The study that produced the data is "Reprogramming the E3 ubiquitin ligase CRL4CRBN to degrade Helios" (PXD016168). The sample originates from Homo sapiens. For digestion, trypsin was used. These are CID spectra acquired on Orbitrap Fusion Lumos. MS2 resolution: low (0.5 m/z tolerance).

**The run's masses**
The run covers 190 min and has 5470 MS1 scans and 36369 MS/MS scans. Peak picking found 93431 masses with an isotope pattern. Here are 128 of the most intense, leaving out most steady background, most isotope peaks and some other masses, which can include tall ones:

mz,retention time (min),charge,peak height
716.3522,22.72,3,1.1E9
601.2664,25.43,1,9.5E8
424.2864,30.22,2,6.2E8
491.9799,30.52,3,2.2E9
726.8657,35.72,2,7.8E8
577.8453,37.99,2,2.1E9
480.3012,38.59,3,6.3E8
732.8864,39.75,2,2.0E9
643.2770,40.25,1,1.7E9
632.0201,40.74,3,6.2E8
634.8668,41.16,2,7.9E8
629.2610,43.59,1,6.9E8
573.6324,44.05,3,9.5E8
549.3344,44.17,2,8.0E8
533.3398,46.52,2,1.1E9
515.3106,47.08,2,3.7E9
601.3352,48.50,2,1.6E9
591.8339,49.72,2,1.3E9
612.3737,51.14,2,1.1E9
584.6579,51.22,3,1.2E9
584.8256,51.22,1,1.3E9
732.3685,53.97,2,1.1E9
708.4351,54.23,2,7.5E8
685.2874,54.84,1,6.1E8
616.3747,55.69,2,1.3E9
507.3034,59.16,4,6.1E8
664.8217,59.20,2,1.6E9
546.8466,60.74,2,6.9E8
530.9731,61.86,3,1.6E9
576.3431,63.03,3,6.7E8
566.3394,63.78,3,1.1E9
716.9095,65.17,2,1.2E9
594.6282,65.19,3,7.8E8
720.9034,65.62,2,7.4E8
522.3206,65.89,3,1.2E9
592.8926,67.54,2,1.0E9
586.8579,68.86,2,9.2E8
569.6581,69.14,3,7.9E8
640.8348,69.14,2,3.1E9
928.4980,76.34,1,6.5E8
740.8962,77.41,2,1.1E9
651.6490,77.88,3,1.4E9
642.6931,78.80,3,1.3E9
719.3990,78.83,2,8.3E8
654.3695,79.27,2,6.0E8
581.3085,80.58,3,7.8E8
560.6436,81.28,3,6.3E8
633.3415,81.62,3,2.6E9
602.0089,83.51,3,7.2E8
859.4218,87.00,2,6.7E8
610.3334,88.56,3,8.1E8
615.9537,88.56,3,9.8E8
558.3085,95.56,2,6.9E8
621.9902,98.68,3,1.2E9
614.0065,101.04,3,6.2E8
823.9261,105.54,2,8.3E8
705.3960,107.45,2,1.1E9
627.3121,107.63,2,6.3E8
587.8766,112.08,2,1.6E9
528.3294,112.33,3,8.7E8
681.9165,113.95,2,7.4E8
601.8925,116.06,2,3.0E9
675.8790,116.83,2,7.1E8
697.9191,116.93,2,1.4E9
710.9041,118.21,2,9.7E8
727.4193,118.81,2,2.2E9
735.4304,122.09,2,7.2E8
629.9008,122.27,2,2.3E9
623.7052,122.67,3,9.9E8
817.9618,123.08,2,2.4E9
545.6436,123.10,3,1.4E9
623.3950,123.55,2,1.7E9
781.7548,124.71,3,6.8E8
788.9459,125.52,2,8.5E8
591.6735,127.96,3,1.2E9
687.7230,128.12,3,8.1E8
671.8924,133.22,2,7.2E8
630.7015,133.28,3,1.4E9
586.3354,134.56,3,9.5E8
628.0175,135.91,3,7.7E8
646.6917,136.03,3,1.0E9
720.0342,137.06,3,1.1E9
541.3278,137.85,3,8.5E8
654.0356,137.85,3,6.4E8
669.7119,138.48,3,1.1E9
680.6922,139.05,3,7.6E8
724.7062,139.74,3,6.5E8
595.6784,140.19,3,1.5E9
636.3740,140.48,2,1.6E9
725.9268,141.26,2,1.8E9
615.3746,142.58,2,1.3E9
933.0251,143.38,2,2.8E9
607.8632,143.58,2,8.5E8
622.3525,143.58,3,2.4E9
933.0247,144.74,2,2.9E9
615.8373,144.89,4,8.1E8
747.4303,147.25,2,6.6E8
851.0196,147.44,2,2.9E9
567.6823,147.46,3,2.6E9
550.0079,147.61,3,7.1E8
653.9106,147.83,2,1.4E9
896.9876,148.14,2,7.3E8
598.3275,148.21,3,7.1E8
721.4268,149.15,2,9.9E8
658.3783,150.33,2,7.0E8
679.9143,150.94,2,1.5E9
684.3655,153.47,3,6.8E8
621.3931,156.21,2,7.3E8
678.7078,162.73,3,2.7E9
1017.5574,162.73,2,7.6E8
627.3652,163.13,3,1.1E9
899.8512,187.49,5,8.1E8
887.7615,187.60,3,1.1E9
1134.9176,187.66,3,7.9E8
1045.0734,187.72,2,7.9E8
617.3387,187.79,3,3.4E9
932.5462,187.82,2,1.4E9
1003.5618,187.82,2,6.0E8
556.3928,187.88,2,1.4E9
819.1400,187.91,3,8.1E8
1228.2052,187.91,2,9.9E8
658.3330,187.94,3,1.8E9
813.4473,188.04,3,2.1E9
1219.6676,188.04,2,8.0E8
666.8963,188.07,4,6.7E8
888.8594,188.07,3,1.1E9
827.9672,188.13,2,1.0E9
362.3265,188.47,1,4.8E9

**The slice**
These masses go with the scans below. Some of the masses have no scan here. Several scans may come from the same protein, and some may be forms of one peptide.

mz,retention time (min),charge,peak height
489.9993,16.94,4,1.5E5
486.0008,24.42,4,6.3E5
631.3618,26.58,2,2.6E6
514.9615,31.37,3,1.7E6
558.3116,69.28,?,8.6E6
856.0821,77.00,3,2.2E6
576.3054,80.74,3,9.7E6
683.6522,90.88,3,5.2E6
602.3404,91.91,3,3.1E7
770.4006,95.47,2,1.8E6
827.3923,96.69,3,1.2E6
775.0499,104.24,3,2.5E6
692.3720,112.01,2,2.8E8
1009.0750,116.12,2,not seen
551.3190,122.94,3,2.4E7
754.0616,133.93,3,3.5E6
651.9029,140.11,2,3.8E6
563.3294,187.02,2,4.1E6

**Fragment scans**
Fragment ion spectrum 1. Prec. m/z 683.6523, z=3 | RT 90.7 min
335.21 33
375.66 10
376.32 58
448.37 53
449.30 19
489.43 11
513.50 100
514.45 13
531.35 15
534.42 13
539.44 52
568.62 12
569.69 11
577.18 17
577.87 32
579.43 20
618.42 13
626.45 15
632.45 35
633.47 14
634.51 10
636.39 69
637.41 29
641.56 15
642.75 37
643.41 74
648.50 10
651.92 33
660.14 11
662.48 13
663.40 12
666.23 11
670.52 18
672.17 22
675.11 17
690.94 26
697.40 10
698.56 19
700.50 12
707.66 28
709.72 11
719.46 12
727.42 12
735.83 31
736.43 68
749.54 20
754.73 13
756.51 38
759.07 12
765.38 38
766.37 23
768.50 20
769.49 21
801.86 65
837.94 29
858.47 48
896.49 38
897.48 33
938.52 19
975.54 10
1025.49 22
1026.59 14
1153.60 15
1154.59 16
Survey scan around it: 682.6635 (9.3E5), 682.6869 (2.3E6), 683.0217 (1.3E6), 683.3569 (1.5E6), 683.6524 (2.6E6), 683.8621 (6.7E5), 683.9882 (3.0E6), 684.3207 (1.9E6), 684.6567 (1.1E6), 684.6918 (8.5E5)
Proposed peptide: (tmt)-GPEPSAQEQMEGMLC(cam)R
ID confidence: 99%
Source protein: Spectrin beta chain, non-erythrocytic 2 (SPTBN2, O15020)
Peak annotations: b8++ or b3 513.50, y5 636.39, b13++ 801.86, y3 448.37, y6 765.38, y7 or b7 896.49, b10++ 642.75, y2 335.21, b12++ 735.83, y5 isotope 637.41, b11++ 707.66, y6 isotope 766.37, b8 1025.49, b6 768.50, y4 579.43, y3 isotope 449.30, b11-H2O++ 698.56, y9++ or b9++ 577.18, y10++ 641.56, y9 or b9 1153.60, b8 isotope 1026.59, b5 697.40

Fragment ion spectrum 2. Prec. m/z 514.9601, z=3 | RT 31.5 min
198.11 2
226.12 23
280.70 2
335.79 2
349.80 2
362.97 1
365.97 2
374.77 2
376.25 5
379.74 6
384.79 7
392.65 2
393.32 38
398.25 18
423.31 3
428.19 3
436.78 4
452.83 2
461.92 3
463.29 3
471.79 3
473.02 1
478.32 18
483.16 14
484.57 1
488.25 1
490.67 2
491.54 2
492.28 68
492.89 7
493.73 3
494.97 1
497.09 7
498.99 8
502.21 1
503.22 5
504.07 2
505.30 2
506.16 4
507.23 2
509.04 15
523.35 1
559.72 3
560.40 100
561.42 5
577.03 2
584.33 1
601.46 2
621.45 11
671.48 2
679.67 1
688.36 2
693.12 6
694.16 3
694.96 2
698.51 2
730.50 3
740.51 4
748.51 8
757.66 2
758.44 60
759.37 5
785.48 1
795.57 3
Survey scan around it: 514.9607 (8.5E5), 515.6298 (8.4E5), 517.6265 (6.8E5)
Proposed peptide: (tmt)-YLDHPQPSK(tmt)
ID confidence: 99%
Source protein: DNA polymerase lambda (POLL, Q9UGP5)
Peak annotations: y3 560.40, b6++ 492.28, b4 758.44, b1 or y5++ 393.32, a2 478.32, precursor-H2O+++ 509.04, b6-H2O++ 483.16, b3 621.45, b4++ 379.74, y1 376.25, b4 isotope 759.37, y3 isotope 561.42, y6++ 461.92, y2 463.29

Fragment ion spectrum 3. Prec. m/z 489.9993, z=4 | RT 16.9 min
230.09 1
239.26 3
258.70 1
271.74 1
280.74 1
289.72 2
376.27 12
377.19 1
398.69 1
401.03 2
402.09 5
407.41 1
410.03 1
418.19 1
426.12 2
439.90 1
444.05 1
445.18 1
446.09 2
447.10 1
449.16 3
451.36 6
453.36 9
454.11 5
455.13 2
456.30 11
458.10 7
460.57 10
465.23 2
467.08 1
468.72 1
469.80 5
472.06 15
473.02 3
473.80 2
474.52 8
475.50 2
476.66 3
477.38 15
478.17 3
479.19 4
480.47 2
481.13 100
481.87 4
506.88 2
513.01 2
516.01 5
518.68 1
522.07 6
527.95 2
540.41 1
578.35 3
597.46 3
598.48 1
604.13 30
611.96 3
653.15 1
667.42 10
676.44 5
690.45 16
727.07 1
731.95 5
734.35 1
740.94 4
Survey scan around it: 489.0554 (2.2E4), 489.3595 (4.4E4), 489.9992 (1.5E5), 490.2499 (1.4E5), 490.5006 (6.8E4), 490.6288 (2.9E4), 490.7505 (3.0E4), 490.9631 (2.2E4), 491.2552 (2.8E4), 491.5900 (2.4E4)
Proposed peptide: (tmt)-QM(ox)NDAHHGGWTTK(tmt)
ID confidence: 98%
Source protein: Phosphatidylinositol 4,5-bisphosphate 3-kinase catalytic subunit alpha isoform (PIK3CA, P42336)
Peak annotations: b10++ 690.45, y2 477.38, b6++ 472.06, y1 376.27, b10+++ 460.57, b11++ 740.94, y3 578.35, b9++ 597.46, y1 isotope 377.19

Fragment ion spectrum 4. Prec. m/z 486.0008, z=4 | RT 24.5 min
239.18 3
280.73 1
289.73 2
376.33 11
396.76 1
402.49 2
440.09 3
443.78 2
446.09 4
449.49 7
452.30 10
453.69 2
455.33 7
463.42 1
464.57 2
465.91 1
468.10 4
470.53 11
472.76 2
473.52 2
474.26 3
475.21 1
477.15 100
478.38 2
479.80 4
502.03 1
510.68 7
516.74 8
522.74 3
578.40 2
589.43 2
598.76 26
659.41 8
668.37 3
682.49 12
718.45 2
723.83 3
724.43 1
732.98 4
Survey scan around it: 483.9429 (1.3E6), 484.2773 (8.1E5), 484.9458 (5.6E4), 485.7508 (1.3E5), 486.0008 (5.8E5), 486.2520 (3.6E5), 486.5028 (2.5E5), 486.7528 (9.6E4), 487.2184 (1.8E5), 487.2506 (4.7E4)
Relative to scan 3, the neutral mass is about 15.99 Da lighter. Recurring here: that scan's y1, y2 and y3. Moved by the same mass, divided by the ion's charge: that scan's b10++ to 682.49, b11++ to 732.98.
Proposed peptide: (tmt)-QMNDAHHGGWTTK(tmt)
ID confidence: 98%
Source protein: Phosphatidylinositol 4,5-bisphosphate 3-kinase catalytic subunit alpha isoform (PIK3CA, P42336)
Peak annotations: y2 477.15, b10++ 682.49, y1 376.33, b11++ 732.98, y2++ 239.18, y6++ 440.09, y3 578.40, b4 718.45, y3++ 289.73

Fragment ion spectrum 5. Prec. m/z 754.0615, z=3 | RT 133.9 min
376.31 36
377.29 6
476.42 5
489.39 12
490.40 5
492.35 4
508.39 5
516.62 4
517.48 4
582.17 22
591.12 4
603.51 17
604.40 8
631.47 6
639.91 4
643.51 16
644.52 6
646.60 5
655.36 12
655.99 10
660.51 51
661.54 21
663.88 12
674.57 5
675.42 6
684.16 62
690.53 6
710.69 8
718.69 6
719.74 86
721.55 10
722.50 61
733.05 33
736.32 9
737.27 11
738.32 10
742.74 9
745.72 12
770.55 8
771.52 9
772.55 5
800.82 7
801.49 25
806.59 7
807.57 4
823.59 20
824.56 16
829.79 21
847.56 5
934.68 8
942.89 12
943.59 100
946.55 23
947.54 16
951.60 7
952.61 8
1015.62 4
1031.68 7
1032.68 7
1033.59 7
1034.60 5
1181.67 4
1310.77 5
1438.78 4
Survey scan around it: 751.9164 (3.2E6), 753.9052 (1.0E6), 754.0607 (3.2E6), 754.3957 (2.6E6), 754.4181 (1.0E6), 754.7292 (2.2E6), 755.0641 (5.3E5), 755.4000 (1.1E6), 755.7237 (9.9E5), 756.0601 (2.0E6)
Proposed peptide: (tmt)-C(cam)IQSEVSFEGAYGNLK(tmt)
ID confidence: 99%
Source protein: Nonsense-mediated mRNA decay factor SMG5 (SMG5, Q9UPR3)
Peak annotations: b11++ 719.74, b10++ 684.16, y4 660.51, y1 376.31, b6 946.55, b13++ 829.79, y4 isotope 661.54, y5 823.59, y3 603.51, b6 isotope 947.54, y4-NH3 643.51, b9++ 655.36, b15++ 942.89, y2 489.39, y3 isotope 604.40, b7 1033.59, y7 951.60, b3 631.47, y1 isotope 377.29, y4-NH3 isotope 644.52, y7++ 476.42, b7 isotope 1034.60, b5 847.56, y2 isotope 490.40, b7-H2O 1015.62

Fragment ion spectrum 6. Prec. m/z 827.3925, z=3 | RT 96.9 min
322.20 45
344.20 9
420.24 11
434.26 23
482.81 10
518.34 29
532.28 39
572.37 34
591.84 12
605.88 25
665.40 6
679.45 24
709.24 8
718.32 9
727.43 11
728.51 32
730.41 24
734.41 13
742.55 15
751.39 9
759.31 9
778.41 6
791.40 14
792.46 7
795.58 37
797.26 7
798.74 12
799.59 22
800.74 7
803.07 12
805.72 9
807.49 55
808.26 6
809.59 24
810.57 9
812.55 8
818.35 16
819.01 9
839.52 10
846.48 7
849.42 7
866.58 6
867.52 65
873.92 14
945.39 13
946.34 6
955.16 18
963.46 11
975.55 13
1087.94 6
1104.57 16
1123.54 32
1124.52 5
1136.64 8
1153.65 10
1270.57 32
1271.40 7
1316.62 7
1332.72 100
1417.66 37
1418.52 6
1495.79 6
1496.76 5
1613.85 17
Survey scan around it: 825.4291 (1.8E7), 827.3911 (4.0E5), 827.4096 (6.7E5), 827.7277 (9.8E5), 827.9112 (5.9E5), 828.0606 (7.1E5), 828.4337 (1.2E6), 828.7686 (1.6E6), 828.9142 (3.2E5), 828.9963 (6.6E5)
Proposed peptide: (tmt)-NLDTGHPVFFC(cam)NDC(cam)ASQIR
ID confidence: 99%
Source protein: Teashirt homolog 3 (TSHZ3, Q63HK5)
Peak annotations: b6 867.52, y13++ 807.49, b8++ 532.28, y11 1417.66, b3 572.37, y10 1270.57, y9 1123.54, b9++ 605.88, b10++ 679.45, b5 730.41, b6++ 434.26, y16++ 955.16, y13 or b12-H2O 1613.85, b13++ 873.92, y6 734.41, y8 963.46, b18++ 1153.65, a6 839.52, b11++ or y12++ 759.31, b1 344.20, y11++ 709.24, y7 849.42, y10 isotope 1271.40, y11 isotope 1418.52, b17-H2O++ 1087.94, y9 isotope 1124.52

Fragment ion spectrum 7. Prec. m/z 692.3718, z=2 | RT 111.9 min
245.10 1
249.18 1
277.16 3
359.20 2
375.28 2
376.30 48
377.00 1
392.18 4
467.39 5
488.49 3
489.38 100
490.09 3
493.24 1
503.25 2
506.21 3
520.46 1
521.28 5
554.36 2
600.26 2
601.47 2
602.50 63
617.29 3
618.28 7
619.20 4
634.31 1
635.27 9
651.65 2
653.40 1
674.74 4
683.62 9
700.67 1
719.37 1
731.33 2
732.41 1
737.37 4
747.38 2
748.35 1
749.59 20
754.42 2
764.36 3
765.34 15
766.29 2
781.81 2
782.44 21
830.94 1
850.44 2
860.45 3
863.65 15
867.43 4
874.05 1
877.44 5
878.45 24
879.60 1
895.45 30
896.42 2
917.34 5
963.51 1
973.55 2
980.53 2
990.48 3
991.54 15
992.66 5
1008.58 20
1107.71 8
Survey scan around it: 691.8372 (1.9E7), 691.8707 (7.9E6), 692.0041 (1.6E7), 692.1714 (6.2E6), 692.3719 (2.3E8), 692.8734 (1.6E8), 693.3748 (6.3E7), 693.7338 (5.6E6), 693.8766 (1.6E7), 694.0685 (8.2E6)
Proposed peptide: (tmt)-MQIM(ox)EFLAR
ID confidence: 65%
Other candidates: (tmt)-M(ox)QIMEFLAR, 25%
Source protein: Necdin (NDN, Q99608)
Peak annotations under the best match: b2 489.38, b3 602.50, y7 895.45, b5 878.45, y6 782.44, b6-NH3 1008.58, b4 749.59, y6-NH3 765.34, y5 635.27, precursor-H2O++ 683.62, y5-NH3 618.28, y7-H2O 877.44, y5-NH3 isotope 619.20, y6-H2O 764.36, y5-H2O 617.29, b5-H2O 860.45, y4 506.21, a5 850.44, y3 359.20, y7 isotope 896.42, y6-NH3 isotope 766.29, b5 isotope 879.60

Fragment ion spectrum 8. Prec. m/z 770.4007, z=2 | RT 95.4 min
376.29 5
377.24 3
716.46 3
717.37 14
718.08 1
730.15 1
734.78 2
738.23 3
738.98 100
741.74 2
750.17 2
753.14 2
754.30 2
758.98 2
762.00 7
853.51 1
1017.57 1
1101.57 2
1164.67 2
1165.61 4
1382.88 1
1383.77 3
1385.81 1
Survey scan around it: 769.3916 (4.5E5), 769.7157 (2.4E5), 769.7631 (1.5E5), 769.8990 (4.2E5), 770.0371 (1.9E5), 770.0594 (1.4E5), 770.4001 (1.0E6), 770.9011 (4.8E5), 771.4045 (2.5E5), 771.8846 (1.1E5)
Proposed peptide: (tmt)-M(ox)FYSFQDK(tmt)
ID confidence: 90%
Source protein: Serine/threonine-protein kinase 38 (STK38, Q15208) (or a close relative)
Peak annotations: y1 376.29

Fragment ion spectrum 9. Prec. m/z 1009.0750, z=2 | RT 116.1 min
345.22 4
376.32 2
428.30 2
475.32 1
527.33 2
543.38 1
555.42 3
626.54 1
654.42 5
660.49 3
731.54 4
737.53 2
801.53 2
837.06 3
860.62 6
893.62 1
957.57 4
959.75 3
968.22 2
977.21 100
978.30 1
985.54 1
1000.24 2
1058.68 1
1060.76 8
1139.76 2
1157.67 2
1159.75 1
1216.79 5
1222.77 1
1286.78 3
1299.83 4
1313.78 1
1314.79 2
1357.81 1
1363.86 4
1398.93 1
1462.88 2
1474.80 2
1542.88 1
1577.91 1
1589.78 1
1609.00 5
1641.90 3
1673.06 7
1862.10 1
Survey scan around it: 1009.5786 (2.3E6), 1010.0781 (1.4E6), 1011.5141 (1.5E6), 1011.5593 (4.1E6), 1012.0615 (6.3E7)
Proposed peptide: (tmt)-DPIVM(ox)GVTVEAGQVK(tmt)
ID confidence: 99%
Source protein: Eukaryotic translation initiation factor 5B (EIF5B, O60841)
Peak annotations: y8 1060.76, y14 1673.06, y6 860.62, y10 1216.79, b4 654.42, b1 345.22, y11 1363.86, b7 957.57, y5 731.54, b3 555.42, y4 660.49, b14 1641.90, y7 959.75, y14++ 837.06, b10 1286.78, y1 376.32, y12 1462.88, b5 801.53, b9 1157.67, b8 1058.68, b11 1357.81, b13 1542.88

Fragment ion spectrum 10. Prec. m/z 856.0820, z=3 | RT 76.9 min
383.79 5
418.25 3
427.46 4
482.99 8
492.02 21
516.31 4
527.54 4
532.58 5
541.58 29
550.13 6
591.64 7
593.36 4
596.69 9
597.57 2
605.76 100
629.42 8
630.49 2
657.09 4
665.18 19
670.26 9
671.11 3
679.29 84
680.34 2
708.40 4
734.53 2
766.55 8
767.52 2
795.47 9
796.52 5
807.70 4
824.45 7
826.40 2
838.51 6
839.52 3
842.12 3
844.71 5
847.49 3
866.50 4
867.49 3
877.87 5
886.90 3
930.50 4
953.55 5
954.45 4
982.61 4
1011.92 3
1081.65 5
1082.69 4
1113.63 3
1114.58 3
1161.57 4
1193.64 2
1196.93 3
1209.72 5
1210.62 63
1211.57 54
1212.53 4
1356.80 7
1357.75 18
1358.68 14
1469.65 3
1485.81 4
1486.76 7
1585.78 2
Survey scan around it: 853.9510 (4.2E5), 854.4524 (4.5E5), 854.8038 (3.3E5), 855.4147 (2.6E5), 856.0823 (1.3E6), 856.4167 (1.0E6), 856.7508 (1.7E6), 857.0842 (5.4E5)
Proposed peptide: (tmt)-NATLHSEVQFPC(cam)SASSNNFAR
ID confidence: 99%
Source protein: DET1 homolog (DET1, Q7L5Y6)
Peak annotations: y11++ 605.76, y12++ or b10++ 679.29, y11 1210.62, y11 isotope 1211.57, b8++ 541.58, b7++ 492.02, y12 1357.75, y12 isotope 1358.68, y7 795.47, b9-H2O++ or y11-H2O++ 596.69, b5 766.55, b4 629.42, b10 1356.80, b5++ 383.79, b9 1209.72, y7 isotope 796.52, y9 953.55, b8 1081.65, y6 708.40, b12++ 807.70, y8 866.50, y13 1485.81, b6++ 427.46, b3 516.31, b7 982.61, y10 1113.63, y8 isotope 867.49, b4 isotope 630.49, b5 isotope 767.52

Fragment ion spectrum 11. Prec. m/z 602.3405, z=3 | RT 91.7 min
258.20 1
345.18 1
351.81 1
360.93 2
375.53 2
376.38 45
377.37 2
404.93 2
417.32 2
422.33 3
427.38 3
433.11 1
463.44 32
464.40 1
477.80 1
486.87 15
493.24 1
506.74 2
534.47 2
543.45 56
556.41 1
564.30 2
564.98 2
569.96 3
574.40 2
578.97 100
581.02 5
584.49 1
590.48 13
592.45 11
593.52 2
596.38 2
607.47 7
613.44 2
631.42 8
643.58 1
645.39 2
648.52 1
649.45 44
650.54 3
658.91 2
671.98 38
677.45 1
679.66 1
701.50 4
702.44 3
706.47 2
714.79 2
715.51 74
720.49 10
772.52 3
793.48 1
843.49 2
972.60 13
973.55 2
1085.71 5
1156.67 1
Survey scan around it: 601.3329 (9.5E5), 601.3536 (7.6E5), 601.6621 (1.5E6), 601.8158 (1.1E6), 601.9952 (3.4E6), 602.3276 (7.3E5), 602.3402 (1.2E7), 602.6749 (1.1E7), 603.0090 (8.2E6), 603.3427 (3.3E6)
Proposed peptide: (tmt)-QATLEAEIAGESK(tmt)
ID confidence: 99%
Source protein: Valine--tRNA ligase, mitochondrial (VARS2, Q5ST30)
Peak annotations: b9++ 578.97, b12++ 715.51, b8++ 543.45, y1 376.38, y4 649.45, b11++ 671.98, y2 463.44, b7++ 486.87, b7 972.60, y3 592.45, y5 720.49, y4-H2O 631.42, b10++ 607.47, b8 1085.71, b6++ 422.33, b5 772.52, y4 isotope 650.54, b9-H2O++ 569.96, b8-H2O++ 534.47, y3 isotope 593.52, y3-H2O 574.40, b12-H2O++ 706.47, b6 843.49, y1 isotope 377.37, b7 isotope 973.55, y2 isotope 464.40, b9 1156.67

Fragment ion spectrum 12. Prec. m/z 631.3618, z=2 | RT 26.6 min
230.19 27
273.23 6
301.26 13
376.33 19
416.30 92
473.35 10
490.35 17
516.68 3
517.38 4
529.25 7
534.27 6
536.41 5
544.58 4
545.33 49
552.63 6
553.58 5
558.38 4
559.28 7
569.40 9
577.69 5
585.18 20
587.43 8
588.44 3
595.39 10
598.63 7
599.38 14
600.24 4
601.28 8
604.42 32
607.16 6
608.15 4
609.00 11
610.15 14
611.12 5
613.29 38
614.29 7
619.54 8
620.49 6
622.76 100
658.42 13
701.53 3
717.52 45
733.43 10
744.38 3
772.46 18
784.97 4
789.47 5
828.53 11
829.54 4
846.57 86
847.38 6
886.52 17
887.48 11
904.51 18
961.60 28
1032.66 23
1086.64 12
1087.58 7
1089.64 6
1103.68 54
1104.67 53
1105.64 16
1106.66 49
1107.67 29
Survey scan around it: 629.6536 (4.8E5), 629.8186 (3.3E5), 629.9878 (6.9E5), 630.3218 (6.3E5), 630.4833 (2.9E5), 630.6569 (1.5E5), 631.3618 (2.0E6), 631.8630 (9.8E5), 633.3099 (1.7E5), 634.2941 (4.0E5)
Proposed peptide: (tmt)-ADELNNK(tmt)
ID confidence: 99%
Source protein: Spliceosome-associated protein CWC27 homolog (CWC27, Q6UX04)
Peak annotations: precursor-H2O++ 622.76, b2 416.30, y5 846.57, b3 545.33, y4 717.52, y3 604.42, y6 961.60, y1 376.33, b5 772.46, y2 490.35, b6 886.52, b4 658.42, b1 301.26, b6 isotope 887.48, y5-H2O 828.53, y2-NH3 473.35, y3-NH3 587.43, a1 273.23, y5 isotope 847.38, a3 517.38, y3-NH3 isotope 588.44

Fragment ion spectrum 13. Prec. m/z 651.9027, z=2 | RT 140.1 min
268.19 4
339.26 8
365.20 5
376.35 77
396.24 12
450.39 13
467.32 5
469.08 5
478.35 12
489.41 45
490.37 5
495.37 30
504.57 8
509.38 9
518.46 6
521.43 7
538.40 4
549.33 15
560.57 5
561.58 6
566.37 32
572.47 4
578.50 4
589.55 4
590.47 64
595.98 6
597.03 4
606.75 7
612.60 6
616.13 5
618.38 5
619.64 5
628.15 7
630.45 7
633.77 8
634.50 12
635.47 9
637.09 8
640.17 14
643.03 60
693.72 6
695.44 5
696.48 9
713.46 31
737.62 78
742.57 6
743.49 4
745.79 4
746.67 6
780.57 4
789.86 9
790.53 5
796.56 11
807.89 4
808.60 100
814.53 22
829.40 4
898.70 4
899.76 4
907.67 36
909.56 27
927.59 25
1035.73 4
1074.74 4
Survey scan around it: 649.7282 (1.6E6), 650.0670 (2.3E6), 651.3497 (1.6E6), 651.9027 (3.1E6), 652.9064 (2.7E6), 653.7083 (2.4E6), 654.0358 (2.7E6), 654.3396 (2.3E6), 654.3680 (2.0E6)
Proposed peptide: GPLQVAFTIK(tmt)
ID confidence: 99%
Source protein: NADPH:adrenodoxin oxidoreductase, mitochondrial (FDXR, P22570)
Peak annotations: y5 808.60, y4 737.62, y1 376.35, y3 590.47, precursor-H2O++ 643.03, y2 489.41, y6 907.67, b6 566.37, b7 713.46, b5 495.37, b9-H2O 909.56, b9 927.59, b8 814.53, b6-NH3 549.33, b5-NH3 478.35, b4 396.24, b8-H2O 796.56, b7-NH3 696.48, y7-H2O++ 509.38, y7++ 518.46, a5 467.32, b7-H2O 695.44, y2 isotope 490.37, y5-H2O 790.53, a6 538.40, y7 1035.73, y3-H2O 572.47, b3 268.19

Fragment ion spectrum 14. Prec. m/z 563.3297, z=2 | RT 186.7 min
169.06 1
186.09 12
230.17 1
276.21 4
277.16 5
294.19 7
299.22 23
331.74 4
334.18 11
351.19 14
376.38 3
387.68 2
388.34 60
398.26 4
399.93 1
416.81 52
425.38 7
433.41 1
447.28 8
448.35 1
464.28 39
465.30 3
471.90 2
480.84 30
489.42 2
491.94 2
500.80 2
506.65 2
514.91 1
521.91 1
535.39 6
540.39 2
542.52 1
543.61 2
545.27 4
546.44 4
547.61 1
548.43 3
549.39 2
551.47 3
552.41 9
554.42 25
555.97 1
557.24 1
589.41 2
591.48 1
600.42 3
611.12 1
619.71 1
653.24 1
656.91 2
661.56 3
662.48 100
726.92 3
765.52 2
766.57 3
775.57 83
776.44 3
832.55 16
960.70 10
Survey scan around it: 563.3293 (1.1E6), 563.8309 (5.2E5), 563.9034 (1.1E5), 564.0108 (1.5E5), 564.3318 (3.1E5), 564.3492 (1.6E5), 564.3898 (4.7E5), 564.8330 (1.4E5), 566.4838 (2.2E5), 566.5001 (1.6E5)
Proposed peptide: (tmt)-AYVVLGQF
ID confidence: 99%
Source protein: Barrier-to-autointegration factor (BANF1, O75531)
Peak annotations: y6 or b4 662.48, b5 775.57, y4 or b2 464.28, precursor-H2O++ 554.42, b6 832.55, y3 351.19, y3-NH3 334.18, b7 960.70, y4-NH3 or b2-NH3 447.28, y2 294.19, a3 535.39, y2-NH3 277.16, y2-H2O 276.21, b5 isotope 776.44

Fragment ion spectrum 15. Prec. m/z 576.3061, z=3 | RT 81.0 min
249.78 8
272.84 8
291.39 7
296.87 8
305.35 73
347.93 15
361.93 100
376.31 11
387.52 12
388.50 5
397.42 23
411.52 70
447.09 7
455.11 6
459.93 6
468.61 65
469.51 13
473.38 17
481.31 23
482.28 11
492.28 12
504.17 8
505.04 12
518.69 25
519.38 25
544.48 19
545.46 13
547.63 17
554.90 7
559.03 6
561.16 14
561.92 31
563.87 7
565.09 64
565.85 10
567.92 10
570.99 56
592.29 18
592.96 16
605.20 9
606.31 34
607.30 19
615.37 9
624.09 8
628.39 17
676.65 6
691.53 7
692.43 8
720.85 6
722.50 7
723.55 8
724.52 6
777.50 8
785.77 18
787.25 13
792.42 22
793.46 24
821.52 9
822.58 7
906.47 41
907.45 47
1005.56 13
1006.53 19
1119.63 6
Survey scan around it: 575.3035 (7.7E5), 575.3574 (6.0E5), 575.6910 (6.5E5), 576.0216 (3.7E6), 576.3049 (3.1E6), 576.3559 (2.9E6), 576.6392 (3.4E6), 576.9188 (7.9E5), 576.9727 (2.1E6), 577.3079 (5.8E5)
Proposed peptide: (tmt)-NHQLVNWSC(cam)ALR
ID confidence: 99%
Source protein: Valine--tRNA ligase, mitochondrial (VARS2, Q5ST30)
Peak annotations: b4++ 361.93, b3++ 305.35, b5++ 411.52, b6++ 468.61, y7 906.47, y5 606.31, y4 519.38, b2 481.31, y6 792.42, b3-NH3 592.29, y8 1005.56, b5 821.52, b8++ 605.20, y11++ 692.43, y10++ 624.09, b4 722.50, b10++ 720.85

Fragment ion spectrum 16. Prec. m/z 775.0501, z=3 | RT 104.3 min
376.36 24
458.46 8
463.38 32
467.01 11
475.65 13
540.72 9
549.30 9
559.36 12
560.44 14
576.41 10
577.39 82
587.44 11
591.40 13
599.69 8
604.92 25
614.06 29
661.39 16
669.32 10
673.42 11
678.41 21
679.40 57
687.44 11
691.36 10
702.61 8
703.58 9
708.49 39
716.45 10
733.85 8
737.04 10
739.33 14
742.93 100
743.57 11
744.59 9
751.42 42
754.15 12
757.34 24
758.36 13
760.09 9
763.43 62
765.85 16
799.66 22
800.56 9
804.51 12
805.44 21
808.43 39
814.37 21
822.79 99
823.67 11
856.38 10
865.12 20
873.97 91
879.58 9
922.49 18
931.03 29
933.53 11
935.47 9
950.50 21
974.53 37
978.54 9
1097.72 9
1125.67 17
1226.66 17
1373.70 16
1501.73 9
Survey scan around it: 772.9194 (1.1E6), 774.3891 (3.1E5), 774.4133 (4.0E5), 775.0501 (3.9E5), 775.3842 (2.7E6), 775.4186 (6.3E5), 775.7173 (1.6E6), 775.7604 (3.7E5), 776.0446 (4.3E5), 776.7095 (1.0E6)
Proposed peptide: NLNHSLPSDFTFQNMNSK(tmt)
ID confidence: 99%
Source protein: Serine/threonine-protein kinase 38 (STK38, Q15208)
Peak annotations: y12++ 822.79, b15++ 873.97, y3 577.39, b6 679.40, b13++ 751.42, y4 708.49, b14++ 808.43, b17++ 974.53, y2 463.38, b11++ 614.06, b16++ 931.03, b11-H2O++ 604.92, y1 376.36, b14-H2O++ 799.66, y6 950.50, b12-H2O++ 678.41, y5-NH3 805.44, b15-H2O++ 865.12, b11 1226.66, b10 1125.67, b12 1373.70, b6-H2O or y15+++ 661.39, y3-NH3 560.44, y5-H2O 804.51, y9++ 673.42, y6-NH3 933.53, b12++ 687.44, b13 1501.73, b9 978.54, y7 1097.72, b5-NH3 or y7++ 549.30, y13++ 879.58

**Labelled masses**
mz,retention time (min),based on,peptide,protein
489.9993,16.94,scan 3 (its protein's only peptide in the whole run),(tmt)-QM(ox)NDAHHGGWTTK(tmt),PIK3CA (rests on one peptide)
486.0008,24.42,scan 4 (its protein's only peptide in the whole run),(tmt)-QMNDAHHGGWTTK(tmt),PIK3CA (rests on one peptide)
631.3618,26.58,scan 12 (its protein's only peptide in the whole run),(tmt)-ADELNNK(tmt),CWC27 (rests on one peptide)
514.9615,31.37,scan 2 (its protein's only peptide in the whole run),(tmt)-YLDHPQPSK(tmt),POLL (rests on one peptide)
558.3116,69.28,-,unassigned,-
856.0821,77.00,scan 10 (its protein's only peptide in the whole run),(tmt)-NATLHSEVQFPC(cam)SASSNNFAR,DET1 (rests on one peptide)
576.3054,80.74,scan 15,(tmt)-NHQLVNWSC(cam)ALR,VARS2
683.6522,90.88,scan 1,(tmt)-GPEPSAQEQMEGMLC(cam)R,SPTBN2
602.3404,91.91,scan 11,(tmt)-QATLEAEIAGESK(tmt),VARS2
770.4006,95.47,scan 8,(tmt)-M(ox)FYSFQDK(tmt),STK38 (or a close relative)
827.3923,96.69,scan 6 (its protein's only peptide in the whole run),(tmt)-NLDTGHPVFFC(cam)NDC(cam)ASQIR,TSHZ3 (rests on one peptide)
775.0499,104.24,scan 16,NLNHSLPSDFTFQNMNSK(tmt),STK38
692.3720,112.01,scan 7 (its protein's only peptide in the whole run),(tmt)-MQIM(ox)EFLAR (site uncertain),NDN (rests on one peptide)
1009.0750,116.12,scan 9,(tmt)-DPIVM(ox)GVTVEAGQVK(tmt),EIF5B
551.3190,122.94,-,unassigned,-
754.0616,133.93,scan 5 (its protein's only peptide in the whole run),(tmt)-C(cam)IQSEVSFEGAYGNLK(tmt),SMG5 (rests on one peptide)
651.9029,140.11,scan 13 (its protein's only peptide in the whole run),GPLQVAFTIK(tmt),FDXR (rests on one peptide)
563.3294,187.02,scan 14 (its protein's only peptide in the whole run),(tmt)-AYVVLGQF,BANF1 (rests on one peptide)

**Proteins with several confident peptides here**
- Scans 8 and 16: 2 peptides of Serine/threonine-protein kinase 38 (STK38, Q15208). These scans cover residues 152-159 and 248-265 of its 465 residues. 1 of the peptides could also come from a close relative.
- Scans 11 and 15: 2 peptides of Valine--tRNA ligase, mitochondrial (VARS2, Q5ST30). These scans cover residues 55-67 and 273-284 of its 1063 residues.